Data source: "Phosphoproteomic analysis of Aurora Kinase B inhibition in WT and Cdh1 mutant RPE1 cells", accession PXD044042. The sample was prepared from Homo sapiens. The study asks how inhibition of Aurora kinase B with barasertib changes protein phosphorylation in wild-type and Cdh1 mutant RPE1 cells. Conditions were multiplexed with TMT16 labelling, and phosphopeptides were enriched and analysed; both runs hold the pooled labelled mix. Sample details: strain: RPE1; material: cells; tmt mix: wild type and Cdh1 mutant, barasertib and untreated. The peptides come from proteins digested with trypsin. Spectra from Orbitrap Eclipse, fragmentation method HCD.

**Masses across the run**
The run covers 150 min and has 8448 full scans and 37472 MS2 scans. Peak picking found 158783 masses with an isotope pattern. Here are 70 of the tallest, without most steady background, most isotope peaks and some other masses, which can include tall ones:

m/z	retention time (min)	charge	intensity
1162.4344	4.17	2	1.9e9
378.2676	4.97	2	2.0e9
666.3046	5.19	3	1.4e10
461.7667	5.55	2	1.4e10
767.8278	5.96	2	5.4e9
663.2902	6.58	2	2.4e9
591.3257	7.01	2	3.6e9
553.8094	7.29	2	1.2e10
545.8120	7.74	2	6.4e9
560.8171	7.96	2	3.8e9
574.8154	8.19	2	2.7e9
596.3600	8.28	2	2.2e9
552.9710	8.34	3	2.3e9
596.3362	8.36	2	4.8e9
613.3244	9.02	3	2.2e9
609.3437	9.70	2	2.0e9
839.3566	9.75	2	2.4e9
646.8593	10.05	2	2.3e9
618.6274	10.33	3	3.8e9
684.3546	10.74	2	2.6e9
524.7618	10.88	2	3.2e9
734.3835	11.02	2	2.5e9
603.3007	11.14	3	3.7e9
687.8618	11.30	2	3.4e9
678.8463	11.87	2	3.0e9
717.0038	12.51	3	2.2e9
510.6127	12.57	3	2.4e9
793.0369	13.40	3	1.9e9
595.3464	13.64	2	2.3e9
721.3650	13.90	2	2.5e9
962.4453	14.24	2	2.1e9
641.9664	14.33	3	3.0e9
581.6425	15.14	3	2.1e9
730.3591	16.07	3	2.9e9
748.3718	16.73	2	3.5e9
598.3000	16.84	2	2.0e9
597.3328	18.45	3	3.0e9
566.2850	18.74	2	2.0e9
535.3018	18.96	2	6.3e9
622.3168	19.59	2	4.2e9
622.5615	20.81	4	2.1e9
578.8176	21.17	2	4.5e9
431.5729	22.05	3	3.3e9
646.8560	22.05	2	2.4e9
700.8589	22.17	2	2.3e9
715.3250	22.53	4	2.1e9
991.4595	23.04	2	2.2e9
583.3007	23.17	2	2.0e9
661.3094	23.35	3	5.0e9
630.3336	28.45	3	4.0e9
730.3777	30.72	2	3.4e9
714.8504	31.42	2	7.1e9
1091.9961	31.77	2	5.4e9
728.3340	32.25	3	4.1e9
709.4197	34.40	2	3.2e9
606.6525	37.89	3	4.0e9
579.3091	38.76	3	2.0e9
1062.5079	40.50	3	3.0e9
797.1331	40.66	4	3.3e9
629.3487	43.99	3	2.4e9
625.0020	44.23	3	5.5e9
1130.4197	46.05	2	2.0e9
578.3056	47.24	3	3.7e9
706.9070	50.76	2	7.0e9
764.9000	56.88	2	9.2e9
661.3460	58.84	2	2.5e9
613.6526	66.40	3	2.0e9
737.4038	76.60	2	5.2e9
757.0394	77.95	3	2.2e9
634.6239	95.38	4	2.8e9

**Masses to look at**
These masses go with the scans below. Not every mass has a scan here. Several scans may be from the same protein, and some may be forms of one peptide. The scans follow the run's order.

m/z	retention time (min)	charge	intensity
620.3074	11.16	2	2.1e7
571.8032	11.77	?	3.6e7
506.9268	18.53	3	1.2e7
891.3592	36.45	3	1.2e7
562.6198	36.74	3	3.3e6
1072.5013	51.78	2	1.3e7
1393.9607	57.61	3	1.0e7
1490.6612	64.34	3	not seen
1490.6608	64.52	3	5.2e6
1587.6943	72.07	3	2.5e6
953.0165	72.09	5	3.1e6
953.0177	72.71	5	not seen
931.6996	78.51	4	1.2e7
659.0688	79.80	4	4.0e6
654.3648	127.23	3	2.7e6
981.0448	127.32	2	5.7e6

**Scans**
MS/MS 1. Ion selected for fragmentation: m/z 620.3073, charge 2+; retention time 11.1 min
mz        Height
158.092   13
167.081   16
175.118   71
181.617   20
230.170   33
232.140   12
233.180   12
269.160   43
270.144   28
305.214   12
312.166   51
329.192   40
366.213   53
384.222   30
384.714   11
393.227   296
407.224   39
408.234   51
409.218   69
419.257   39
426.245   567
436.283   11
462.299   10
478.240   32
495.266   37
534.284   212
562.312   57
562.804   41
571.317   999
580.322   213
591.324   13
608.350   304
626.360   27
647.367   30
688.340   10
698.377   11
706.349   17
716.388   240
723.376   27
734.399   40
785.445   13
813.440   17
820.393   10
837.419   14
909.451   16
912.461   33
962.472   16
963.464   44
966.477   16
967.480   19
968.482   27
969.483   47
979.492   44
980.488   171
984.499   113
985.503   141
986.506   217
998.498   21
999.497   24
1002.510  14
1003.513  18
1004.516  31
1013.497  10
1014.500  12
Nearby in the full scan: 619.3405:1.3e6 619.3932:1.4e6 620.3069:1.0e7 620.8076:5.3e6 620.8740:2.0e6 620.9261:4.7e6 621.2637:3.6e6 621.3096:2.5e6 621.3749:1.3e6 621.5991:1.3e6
Assignment: (+304.21)-NDIS(+79.97)PPGR
Estimated probability: 99%
Lower-ranked matches: n/a
Peak labels: 158.092 y1-NH3 | 175.118 y1 | 232.140 y2 | 305.214 tag ion | 312.166 y3-NH3 | 329.192 y3 | 408.234 y4-H2O | 409.218 y4-NH3 | 419.257 b1 | 426.245 y4 | 495.266 y5-H3PO4 | 534.284 b2 | 571.317 p-H3PO4++ | 608.350 y6-H3PO4 | 647.367 b3 | 716.388 b4-H3PO4 | 723.376 y7-H3PO4 | 813.440 b5-H3PO4

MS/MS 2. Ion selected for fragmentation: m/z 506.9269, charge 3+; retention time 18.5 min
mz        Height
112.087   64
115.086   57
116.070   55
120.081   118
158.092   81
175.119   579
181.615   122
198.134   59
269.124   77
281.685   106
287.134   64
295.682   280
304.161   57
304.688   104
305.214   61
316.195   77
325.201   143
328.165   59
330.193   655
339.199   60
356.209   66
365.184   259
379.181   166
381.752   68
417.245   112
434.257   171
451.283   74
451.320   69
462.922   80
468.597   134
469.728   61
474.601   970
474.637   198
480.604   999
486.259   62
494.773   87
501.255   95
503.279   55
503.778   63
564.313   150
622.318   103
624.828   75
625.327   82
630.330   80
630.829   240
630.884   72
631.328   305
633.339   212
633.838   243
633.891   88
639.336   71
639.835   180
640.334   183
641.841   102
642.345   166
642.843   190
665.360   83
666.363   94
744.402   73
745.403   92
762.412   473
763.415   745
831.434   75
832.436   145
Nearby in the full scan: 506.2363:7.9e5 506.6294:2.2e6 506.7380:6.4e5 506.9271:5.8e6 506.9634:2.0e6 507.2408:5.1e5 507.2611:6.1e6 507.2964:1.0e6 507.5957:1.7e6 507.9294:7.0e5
Assignment: (+304.21)-ERS(+79.97)PTFLER
Estimated probability: 99%
Lower-ranked matches: n/a
Peak labels: 112.087 imm R-NH3 | 120.081 imm F | 158.092 y1-NH3 | 175.119 y1 | 287.134 y2-NH3 | 295.682 b2++ | 304.161 y2 | 305.214 tag ion | 330.193 b3-H3PO4++ | 379.181 b3++ | 417.245 y3 | 434.257 b1 | 564.313 y4 | 665.360 y5 | 744.402 y6-H2O | 762.412 y6 | 831.434 y7-H3PO4

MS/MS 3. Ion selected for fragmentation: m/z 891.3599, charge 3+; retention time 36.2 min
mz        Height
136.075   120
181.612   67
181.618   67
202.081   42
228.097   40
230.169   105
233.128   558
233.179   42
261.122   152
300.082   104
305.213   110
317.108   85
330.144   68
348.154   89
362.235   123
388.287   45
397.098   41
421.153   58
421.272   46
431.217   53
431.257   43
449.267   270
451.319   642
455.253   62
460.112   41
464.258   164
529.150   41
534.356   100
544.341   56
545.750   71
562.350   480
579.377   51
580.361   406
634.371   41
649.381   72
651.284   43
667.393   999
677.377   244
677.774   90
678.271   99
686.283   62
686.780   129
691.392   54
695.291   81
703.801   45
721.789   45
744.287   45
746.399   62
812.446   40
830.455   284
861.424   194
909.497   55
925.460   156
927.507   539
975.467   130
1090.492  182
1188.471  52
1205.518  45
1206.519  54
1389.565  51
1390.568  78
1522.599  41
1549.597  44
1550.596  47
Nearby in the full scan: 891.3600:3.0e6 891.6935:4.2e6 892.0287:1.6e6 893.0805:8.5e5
Assignment: (+304.21)-GSLDS(+79.97)DNDDS(+79.97)DC(+57.02)PYSEK(+304.21)
Estimated probability: 99%
Lower-ranked matches: n/a
Peak labels: 136.075 imm Y | 233.128 int PY-CO | 261.122 int PY | 305.213 tag ion | 330.144 int PYS-H2O | 348.154 int PYS | 362.235 b1 | 421.153 int C(+57.02)PY | 421.272 a2 | 431.257 b2-H2O | 449.267 b2 | 451.319 y1 | 455.253 y5-H2O++ | 464.258 y5++ | 534.356 a3 | 544.341 b3-H2O | 562.350 b3 | 580.361 y2 | 649.381 y3-H2O | 667.393 y3 | 677.377 b4 | 746.399 b5-H3PO4 | 812.446 y4-H2O | 830.455 y4 | 861.424 b6-H3PO4 | 909.497 y5-H2O | 927.507 y5 | 975.467 b7-H3PO4 | 1090.492 b8-H3PO4 | 1188.471 b8 | 1205.518 b9-H3PO4 | 1206.519 b9-H3PO4 M+1

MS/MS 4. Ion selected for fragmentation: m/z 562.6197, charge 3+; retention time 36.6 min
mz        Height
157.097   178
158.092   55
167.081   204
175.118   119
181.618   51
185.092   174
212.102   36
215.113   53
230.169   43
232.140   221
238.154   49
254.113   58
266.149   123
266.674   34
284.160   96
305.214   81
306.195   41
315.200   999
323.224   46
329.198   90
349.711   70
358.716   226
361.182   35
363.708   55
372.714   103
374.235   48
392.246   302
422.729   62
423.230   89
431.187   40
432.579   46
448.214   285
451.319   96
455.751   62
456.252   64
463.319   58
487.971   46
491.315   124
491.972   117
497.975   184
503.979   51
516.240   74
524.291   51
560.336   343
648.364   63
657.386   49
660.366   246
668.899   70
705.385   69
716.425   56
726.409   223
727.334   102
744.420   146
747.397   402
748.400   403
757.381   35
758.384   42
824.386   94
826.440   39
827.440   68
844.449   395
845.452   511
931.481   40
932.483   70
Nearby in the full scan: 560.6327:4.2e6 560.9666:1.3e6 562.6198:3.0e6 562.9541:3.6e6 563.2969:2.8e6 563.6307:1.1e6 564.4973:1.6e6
Assignment: (+304.21)-SVS(+79.97)PSPSVLSEGR
Estimated probability: 99%
Lower-ranked matches: n/a
Peak labels: 158.092 y1-NH3 | 175.118 y1 | 215.113 y2-NH3 | 232.140 y2 | 266.149 int PSV-H2O | 284.160 int PSV | 305.214 tag ion | 361.182 y3 | 392.246 b1 | 422.729 y8++ | 431.187 y4-NH3 | 448.214 y4 | 463.319 a2 | 491.315 b2 | 560.336 b3-H3PO4 | 657.386 b4-H3PO4 | 660.366 y6 | 744.420 b5-H3PO4 | 747.397 y7 | 824.386 b5-H2O | 826.440 y8-H2O | 844.449 y8 | 931.481 y9

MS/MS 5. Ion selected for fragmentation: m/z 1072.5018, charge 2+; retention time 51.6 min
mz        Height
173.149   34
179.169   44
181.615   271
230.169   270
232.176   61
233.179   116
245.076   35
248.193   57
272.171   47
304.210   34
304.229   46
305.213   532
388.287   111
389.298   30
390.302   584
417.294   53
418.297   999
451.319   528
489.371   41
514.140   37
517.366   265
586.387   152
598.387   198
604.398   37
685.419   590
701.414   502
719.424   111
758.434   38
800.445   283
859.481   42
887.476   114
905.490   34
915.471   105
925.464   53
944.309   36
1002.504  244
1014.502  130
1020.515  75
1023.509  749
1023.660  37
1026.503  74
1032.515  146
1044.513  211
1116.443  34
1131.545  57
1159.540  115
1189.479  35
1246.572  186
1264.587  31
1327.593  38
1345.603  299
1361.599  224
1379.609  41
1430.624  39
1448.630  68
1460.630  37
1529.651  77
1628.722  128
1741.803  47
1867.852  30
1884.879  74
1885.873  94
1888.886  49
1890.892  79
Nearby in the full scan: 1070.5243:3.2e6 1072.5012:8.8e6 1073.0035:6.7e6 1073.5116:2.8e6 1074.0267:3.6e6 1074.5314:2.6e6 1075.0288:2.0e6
Assignment: (+304.21)-IVS(+79.97)DGEDEDDSFK(+304.21)
Estimated probability: 99%
Lower-ranked matches: n/a
Peak labels: 245.076 int ED | 305.213 tag ion | 390.302 a1 | 418.297 b1 | 451.319 y1 | 489.371 a2 | 517.366 b2 | 586.387 b3-H3PO4 | 598.387 y2 | 685.419 y3 | 701.414 b4-H3PO4 | 758.434 b5-H3PO4 | 800.445 y4 | 887.476 b6-H3PO4 | 915.471 y5 | 1002.504 b7-H3PO4 | 1023.509 p-H3PO4++ | 1026.503 y6-H2O | 1044.513 y6 | 1131.545 b8-H3PO4 | 1159.540 y7 | 1246.572 b9-H3PO4 | 1327.593 y9-H2O | 1345.603 y9 | 1361.599 b10-H3PO4 | 1448.630 b11-H3PO4 | 1460.630 y10 | 1529.651 y11-H3PO4 | 1628.722 y12-H3PO4

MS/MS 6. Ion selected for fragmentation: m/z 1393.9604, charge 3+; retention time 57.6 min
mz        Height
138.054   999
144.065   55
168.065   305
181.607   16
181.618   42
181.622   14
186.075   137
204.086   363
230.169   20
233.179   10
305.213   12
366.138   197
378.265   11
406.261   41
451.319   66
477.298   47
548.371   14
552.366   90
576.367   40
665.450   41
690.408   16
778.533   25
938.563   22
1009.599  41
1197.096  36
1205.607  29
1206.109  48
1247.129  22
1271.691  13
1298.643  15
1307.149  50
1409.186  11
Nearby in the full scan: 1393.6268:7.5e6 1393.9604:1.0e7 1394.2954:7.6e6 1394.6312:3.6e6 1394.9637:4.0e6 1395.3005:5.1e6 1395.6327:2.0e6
Assignment: (+304.21)-TAVNC(+57.02)SSDFDAC(+57.02)LITK(+304.21) plus an N-glycan near 1769 Da; its composition is open, taking the precursor as the M+1 isotope peak
Estimated probability: 90%
Lower-ranked matches: n/a
Peak labels: 138.054 HexNAc fragment | 144.065 HexNAc fragment | 168.065 HexNAc-2H2O | 186.075 HexNAc-H2O | 204.086 HexNAc | 305.213 tag ion | 366.138 HexHexNAc | 378.265 a1 | 406.261 b1 | 451.319 y1 | 477.298 b2 | 548.371 a3 | 552.366 y2 | 576.367 b3 | 665.450 y3 | 690.408 b4 | 778.533 y4 | 938.563 y5 | 1009.599 y6 | 1205.607 Y0++ | 1206.109 Y0++ M+1 | 1271.691 y8 | 1307.149 Y1++

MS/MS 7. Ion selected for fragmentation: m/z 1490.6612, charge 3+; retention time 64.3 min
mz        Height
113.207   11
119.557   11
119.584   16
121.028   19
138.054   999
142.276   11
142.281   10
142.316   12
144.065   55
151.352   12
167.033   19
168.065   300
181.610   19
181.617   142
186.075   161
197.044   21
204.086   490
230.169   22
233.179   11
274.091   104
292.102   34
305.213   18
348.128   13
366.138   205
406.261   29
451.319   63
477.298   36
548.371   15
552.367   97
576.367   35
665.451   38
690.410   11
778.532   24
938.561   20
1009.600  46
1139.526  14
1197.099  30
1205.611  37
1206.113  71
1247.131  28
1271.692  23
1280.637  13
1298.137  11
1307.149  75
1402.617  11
Assignment: (+304.21)-TAVNC(+57.02)SSDFDAC(+57.02)LITK(+304.21) carrying about 2060 Da of N-glycan of unsettled composition
Estimated probability: 90%
Lower-ranked matches: n/a
Peak labels: 138.054 HexNAc fragment | 144.065 HexNAc fragment | 168.065 HexNAc-2H2O | 186.075 HexNAc-H2O | 204.086 HexNAc | 274.091 NeuAc-H2O | 292.102 NeuAc | 305.213 tag ion | 366.138 HexHexNAc | 406.261 b1 | 451.319 y1 | 477.298 b2 | 548.371 a3 | 552.367 y2 | 576.367 b3 | 665.451 y3 | 690.410 b4 | 778.532 y4 | 938.561 y5 | 1009.600 y6 | 1139.526 b8 | 1205.611 Y0++ | 1206.113 Y0++ M+1 | 1271.692 y8 | 1307.149 Y1++

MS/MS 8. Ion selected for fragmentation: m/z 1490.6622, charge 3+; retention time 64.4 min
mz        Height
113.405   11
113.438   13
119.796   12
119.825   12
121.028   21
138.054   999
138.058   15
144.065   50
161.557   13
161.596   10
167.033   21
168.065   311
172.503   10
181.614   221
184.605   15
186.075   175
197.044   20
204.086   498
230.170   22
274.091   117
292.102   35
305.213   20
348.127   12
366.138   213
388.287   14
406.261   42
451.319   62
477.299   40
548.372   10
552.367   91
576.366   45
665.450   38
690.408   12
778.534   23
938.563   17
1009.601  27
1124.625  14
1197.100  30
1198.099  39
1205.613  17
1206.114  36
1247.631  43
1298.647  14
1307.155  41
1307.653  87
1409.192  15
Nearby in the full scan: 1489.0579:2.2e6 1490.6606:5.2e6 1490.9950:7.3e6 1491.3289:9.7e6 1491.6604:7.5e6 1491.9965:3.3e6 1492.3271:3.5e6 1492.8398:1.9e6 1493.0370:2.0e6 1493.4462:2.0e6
Assignment: (+304.21)-TAVNC(+57.02)SSDFDAC(+57.02)LITK(+304.21) plus an N-glycan near 2060 Da; its composition is open
Estimated probability: 90%
Lower-ranked matches: n/a
Peak labels: 138.054 HexNAc fragment | 144.065 HexNAc fragment | 168.065 HexNAc-2H2O | 186.075 HexNAc-H2O | 204.086 HexNAc | 274.091 NeuAc-H2O | 292.102 NeuAc | 305.213 tag ion | 366.138 HexHexNAc | 406.261 b1 | 451.319 y1 | 477.299 b2 | 548.372 a3 | 552.367 y2 | 576.366 b3 | 665.450 y3 | 690.408 b4 | 778.534 y4 | 938.563 y5 | 1009.601 y6 | 1124.625 y7 | 1205.613 Y0++ | 1206.114 Y0++ M+1 | 1307.155 Y1++ | 1307.653 Y1++ M+1

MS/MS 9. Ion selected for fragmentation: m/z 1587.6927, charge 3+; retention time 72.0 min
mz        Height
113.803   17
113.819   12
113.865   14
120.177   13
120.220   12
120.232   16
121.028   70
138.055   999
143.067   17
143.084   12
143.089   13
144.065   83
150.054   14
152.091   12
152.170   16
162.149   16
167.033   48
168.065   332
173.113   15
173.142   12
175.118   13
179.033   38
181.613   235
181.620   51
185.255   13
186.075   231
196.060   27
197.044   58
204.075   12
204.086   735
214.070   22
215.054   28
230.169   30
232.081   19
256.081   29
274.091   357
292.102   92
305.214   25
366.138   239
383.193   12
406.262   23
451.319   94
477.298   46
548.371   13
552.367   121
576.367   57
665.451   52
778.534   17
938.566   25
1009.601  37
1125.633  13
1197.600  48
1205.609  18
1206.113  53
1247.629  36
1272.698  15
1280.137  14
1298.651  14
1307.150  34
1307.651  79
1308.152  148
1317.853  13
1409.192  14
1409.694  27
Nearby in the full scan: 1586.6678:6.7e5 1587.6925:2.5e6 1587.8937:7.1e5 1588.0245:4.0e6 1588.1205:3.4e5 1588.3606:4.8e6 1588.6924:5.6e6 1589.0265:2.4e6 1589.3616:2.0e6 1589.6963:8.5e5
Assignment: (+304.21)-TAVNC(+57.02)SSDFDAC(+57.02)LITK(+304.21) with an N-glycan of about 2351 Da, composition not settled
Estimated probability: 90%
Lower-ranked matches: n/a
Peak labels: 138.055 HexNAc fragment | 144.065 HexNAc fragment | 168.065 HexNAc-2H2O | 186.075 HexNAc-H2O | 204.086 HexNAc | 305.214 tag ion | 366.138 HexHexNAc | 406.262 b1 | 451.319 y1 | 477.298 b2 | 548.371 a3 | 552.367 y2 | 576.367 b3 | 665.451 y3 | 778.534 y4 | 938.566 y5 | 1009.601 y6 | 1205.609 Y0++ | 1307.150 Y1++ | 1307.651 Y1++ M+1 | 1308.152 Y1++ M+2

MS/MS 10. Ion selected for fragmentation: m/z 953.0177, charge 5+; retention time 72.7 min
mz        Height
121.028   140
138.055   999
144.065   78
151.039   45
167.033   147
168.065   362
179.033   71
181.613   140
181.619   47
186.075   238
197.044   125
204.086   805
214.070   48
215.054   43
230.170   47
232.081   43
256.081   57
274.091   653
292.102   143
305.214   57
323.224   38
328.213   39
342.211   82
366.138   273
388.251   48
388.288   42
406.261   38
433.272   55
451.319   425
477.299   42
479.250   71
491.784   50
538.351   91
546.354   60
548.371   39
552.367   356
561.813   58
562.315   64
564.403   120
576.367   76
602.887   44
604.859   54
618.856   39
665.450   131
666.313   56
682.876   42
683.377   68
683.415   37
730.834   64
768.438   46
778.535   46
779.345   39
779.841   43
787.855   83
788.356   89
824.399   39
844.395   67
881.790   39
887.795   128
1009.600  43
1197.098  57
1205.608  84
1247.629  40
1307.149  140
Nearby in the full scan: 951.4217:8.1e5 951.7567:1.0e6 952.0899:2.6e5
Assignment: (+304.21)-TAVN(+2350.83)C(+57.02)SSDFDAC(+57.02)LITK(+304.21)
Estimated probability: 90%
Lower-ranked matches: n/a
Peak labels: 138.055 HexNAc fragment | 144.065 HexNAc fragment | 168.065 HexNAc-2H2O | 186.075 HexNAc-H2O | 204.086 HexNAc | 274.091 NeuAc-H2O | 292.102 NeuAc | 305.214 tag ion | 366.138 HexHexNAc | 406.261 b1 | 451.319 y1 | 477.299 b2 | 548.371 a3 | 552.367 y2 | 576.367 b3 | 665.450 y3 | 778.535 y4 | 1009.600 y6 | 1205.608 Y0++ | 1307.149 Y1++

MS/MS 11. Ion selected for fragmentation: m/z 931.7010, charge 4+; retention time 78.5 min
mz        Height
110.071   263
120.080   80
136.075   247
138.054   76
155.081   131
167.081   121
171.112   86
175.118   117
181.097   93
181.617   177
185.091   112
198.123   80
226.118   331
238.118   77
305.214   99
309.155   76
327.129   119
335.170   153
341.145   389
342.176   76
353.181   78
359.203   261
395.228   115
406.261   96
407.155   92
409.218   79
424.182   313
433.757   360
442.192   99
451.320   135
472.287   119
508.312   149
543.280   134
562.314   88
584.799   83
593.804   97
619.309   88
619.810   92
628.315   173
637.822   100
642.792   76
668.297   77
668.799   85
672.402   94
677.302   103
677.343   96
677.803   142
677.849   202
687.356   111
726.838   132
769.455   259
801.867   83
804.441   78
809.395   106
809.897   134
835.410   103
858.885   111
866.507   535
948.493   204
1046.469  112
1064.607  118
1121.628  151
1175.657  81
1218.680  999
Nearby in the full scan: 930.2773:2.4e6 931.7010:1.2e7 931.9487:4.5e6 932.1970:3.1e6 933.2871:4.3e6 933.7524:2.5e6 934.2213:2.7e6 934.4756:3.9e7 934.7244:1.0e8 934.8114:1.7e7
Assignment: (+304.21)-TS(+79.97)SDSALHTSVMNPSPQDTYPGPTPPSILPSR at M+2
Estimated probability: 45%
Lower-ranked matches: (+304.21)-TSS(+79.97)DSALHTSVMNPSPQDTYPGPTPPSILPSR at M+2 (35%); (+304.21)-TSSDS(+79.97)ALHTSVMNPSPQDTYPGPTPPSILPSR at M+2 (15%)
Peak labels (first sequence): 110.071 imm H | 136.075 imm Y | 155.081 int PG | 167.081 int PS-H2O | 175.118 y1 | 185.091 int PS | 198.123 int PQ-CO | 226.118 int PQ | 305.214 tag ion | 341.145 int PQD | 342.176 y3-NH3 | 353.181 int PGPT | 359.203 y3 | 395.228 int PPSI | 406.261 b1 | 409.218 int SALH | 433.757 y8++ | 442.192 int PQDT | 472.287 y4 | 508.312 int PPSIL | 543.280 b8-H3PO4++ | 562.314 b3-H3PO4 | 593.804 b9-H3PO4++ | 642.792 b9++ | 672.402 y6 | 677.302 b10-H2O++ | 677.343 b4-H3PO4 | 677.803 b10-H2O++ M+1 | 726.838 b11-H2O++ | 769.455 y7 | 809.395 b13-H3PO4++ | 809.897 b13-H3PO4++ M+1 | 835.410 b6-H3PO4 | 866.507 y8 | 948.493 b7-H3PO4 | 1046.469 b7 | 1064.607 y10 | 1121.628 y11 | 1218.680 y12

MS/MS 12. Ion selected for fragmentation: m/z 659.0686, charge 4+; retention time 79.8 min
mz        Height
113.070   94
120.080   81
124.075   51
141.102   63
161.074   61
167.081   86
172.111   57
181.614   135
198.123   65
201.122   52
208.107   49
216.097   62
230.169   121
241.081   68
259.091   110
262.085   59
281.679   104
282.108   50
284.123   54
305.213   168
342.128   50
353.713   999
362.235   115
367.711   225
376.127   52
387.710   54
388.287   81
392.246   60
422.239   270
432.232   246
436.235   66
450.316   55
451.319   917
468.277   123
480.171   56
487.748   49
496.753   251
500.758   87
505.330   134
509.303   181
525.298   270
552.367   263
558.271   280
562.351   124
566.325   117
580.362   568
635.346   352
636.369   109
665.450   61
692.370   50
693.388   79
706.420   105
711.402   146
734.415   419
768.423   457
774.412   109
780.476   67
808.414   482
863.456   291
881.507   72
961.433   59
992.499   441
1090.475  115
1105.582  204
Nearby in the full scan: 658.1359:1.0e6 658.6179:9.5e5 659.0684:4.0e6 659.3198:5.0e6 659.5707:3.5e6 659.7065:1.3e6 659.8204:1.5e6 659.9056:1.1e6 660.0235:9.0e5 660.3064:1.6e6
Assignment: (+304.21)-GFGS(+79.97)VEELC(+57.02)TNSSLGMEK(+304.21)
Estimated probability: 99%
Lower-ranked matches: n/a
Peak labels: 120.080 imm F | 201.122 int SL | 216.097 int TN | 241.081 int EE-H2O | 259.091 int EE | 262.085 int C(+57.02)T | 281.679 y2-H2O++ | 305.213 tag ion | 362.235 b1 | 376.127 int C(+57.02)TN | 451.319 y1 | 509.303 b2 | 562.351 y2-H2O | 566.325 b3 | 580.362 y2 | 635.346 b4-H3PO4 | 693.388 y3-H2O | 711.402 y3 | 734.415 b5-H3PO4 | 768.423 y4 | 863.456 b6-H3PO4 | 881.507 y5 | 961.433 b6 | 992.499 b7-H3PO4 | 1090.475 b7 | 1105.582 b8-H3PO4

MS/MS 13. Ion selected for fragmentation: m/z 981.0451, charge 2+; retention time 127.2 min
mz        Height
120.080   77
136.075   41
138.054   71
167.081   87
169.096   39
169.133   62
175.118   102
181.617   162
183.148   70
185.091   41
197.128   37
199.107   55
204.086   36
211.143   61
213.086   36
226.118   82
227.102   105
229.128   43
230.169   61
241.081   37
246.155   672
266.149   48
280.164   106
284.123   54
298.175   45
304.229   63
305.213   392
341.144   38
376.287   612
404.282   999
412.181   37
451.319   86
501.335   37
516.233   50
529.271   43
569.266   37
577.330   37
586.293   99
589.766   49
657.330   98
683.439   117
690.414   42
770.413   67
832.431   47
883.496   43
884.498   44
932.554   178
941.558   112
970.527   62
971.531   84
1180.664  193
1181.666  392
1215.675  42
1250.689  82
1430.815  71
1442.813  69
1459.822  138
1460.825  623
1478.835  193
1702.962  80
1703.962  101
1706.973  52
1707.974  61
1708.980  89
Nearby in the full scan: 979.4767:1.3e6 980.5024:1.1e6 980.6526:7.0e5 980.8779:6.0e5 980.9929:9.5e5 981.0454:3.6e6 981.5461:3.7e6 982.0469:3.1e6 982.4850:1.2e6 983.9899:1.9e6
Assignment: (+304.21)-VPLS(+79.97)PLSLLAGPADAR
Estimated probability: 99%
Lower-ranked matches: n/a
Peak labels: 169.096 int PA | 175.118 y1 | 183.148 int PL-CO | 211.143 int PL | 226.118 int AGP | 229.128 y2-NH3 | 246.155 y2 | 280.164 int PLS-H2O | 284.123 int PAD | 298.175 int PLS | 305.213 tag ion | 341.144 int GPAD | 376.287 a1 | 404.282 b1 | 501.335 b2 | 529.271 y5 | 569.266 y6-NH3 | 586.293 y6 | 657.330 y7 | 683.439 b4-H3PO4 | 770.413 y8 | 883.496 y9 | 884.498 y9 M+1 | 970.527 y10 | 1180.664 y12 | 1459.822 y15-H3PO4

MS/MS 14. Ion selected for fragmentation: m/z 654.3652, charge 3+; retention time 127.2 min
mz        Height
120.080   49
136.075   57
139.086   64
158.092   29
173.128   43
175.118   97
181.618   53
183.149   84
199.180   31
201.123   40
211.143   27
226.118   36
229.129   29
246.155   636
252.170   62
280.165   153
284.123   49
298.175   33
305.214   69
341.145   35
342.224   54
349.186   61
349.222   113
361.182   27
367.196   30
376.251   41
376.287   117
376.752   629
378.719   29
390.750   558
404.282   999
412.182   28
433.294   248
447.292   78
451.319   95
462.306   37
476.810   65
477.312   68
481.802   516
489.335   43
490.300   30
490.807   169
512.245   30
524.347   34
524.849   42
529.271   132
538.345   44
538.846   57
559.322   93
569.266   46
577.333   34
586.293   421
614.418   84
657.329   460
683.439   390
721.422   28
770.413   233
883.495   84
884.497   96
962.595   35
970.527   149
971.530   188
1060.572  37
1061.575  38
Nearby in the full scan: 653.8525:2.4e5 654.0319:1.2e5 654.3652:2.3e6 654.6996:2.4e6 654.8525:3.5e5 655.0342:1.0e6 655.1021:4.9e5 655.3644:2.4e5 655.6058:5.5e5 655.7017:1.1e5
The same neutral mass as scan 13, in a different charge state and at about the same time. The peaks in common include that scan's y1, y2, y5, y6, y7, y8, y9 and y10.
Assignment: (+304.21)-VPLS(+79.97)PLSLLAGPADAR
Estimated probability: 99%
Lower-ranked matches: n/a
Peak labels: 158.092 y1-NH3 | 173.128 int LS-CO | 175.118 y1 | 183.149 int PL-CO | 201.123 int LS | 211.143 int PL | 226.118 int AGP | 229.129 y2-NH3 | 246.155 y2 | 280.165 int PLS-H2O | 284.123 int PAD | 298.175 int PLS | 305.214 tag ion | 341.145 int GPAD | 361.182 y3 | 376.287 a1 | 404.282 b1 | 512.245 y5-NH3 | 524.347 int PLSLL | 529.271 y5 | 569.266 y6-NH3 | 586.293 y6 | 614.418 b3 | 657.329 y7 | 683.439 b4-H3PO4 | 770.413 y8 | 883.495 y9 | 970.527 y10 | 1060.572 b7-H2O | 1061.575 b7-H2O M+1

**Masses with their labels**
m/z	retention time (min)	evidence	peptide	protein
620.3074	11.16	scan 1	(+304.21)-NDIS(+79.97)PPGR	ERCC6L
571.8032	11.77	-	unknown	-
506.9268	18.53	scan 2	(+304.21)-ERS(+79.97)PTFLER	SLC4A4
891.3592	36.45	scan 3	(+304.21)-GSLDS(+79.97)DNDDS(+79.97)DC(+57.02)PYSEK(+304.21)	SLC4A4
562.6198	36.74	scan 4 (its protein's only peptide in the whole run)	(+304.21)-SVS(+79.97)PSPSVLSEGR	CADPS2 (rests on one peptide)
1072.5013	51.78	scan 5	(+304.21)-IVS(+79.97)DGEDEDDSFK(+304.21)	ERCC6L
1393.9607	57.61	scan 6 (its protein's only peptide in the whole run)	(+304.21)-TAVNC(+57.02)SSDFDAC(+57.02)LITK(+304.21) plus an N-glycan near 1769 Da; its composition is open, taking the precursor as the M+1 isotope peak	CD59 (rests on one peptide)
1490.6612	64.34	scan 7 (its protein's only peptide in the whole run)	(+304.21)-TAVNC(+57.02)SSDFDAC(+57.02)LITK(+304.21) plus an N-glycan near 2060 Da; its composition is open	CD59 (rests on one peptide)
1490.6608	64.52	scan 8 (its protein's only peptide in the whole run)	(+304.21)-TAVNC(+57.02)SSDFDAC(+57.02)LITK(+304.21), glycosylated (about 2060 Da of glycan, composition uncertain)	CD59 (rests on one peptide)
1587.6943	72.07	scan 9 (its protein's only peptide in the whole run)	(+304.21)-TAVNC(+57.02)SSDFDAC(+57.02)LITK(+304.21) with an N-glycan of about 2351 Da, composition not settled	CD59 (rests on one peptide)
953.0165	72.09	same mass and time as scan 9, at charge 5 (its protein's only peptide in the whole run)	(+304.21)-TAVNC(+57.02)SSDFDAC(+57.02)LITK(+304.21), glycosylated (about 2351 Da of glycan, composition uncertain)	CD59 (rests on one peptide)
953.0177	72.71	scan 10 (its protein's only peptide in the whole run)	(+304.21)-TAVN(+2350.83)C(+57.02)SSDFDAC(+57.02)LITK(+304.21)	CD59 (rests on one peptide)
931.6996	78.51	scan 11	(+304.21)-TS(+79.97)SDSALHTSVMNPSPQDTYPGPTPPSILPSR at M+2 (site uncertain)	CRTC2
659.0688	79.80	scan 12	(+304.21)-GFGS(+79.97)VEELC(+57.02)TNSSLGMEK(+304.21)	ERCC6L
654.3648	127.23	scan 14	(+304.21)-VPLS(+79.97)PLSLLAGPADAR	CRTC2
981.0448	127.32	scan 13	(+304.21)-VPLS(+79.97)PLSLLAGPADAR	CRTC2

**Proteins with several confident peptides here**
- Scans 1, 5 and 12: 3 peptides of DNA excision repair protein ERCC-6-like (ERCC6L, Q2NKX8). These scans cover residues 817-834, 1026-1038 and 1066-1073 of its 1250 residues.
- Scans 2 and 3: 2 peptides of Electrogenic sodium bicarbonate cotransporter 1 (SLC4A4, Q9Y6R1). These scans cover residues 1025-1041 and 1067-1075 of its 1079 residues.
- Scans 11, 13 and 14: 2 peptides of CREB-regulated transcription coactivator 2 (CRTC2, Q53ET0). These scans cover residues 169-200 and 430-445 of its 693 residues.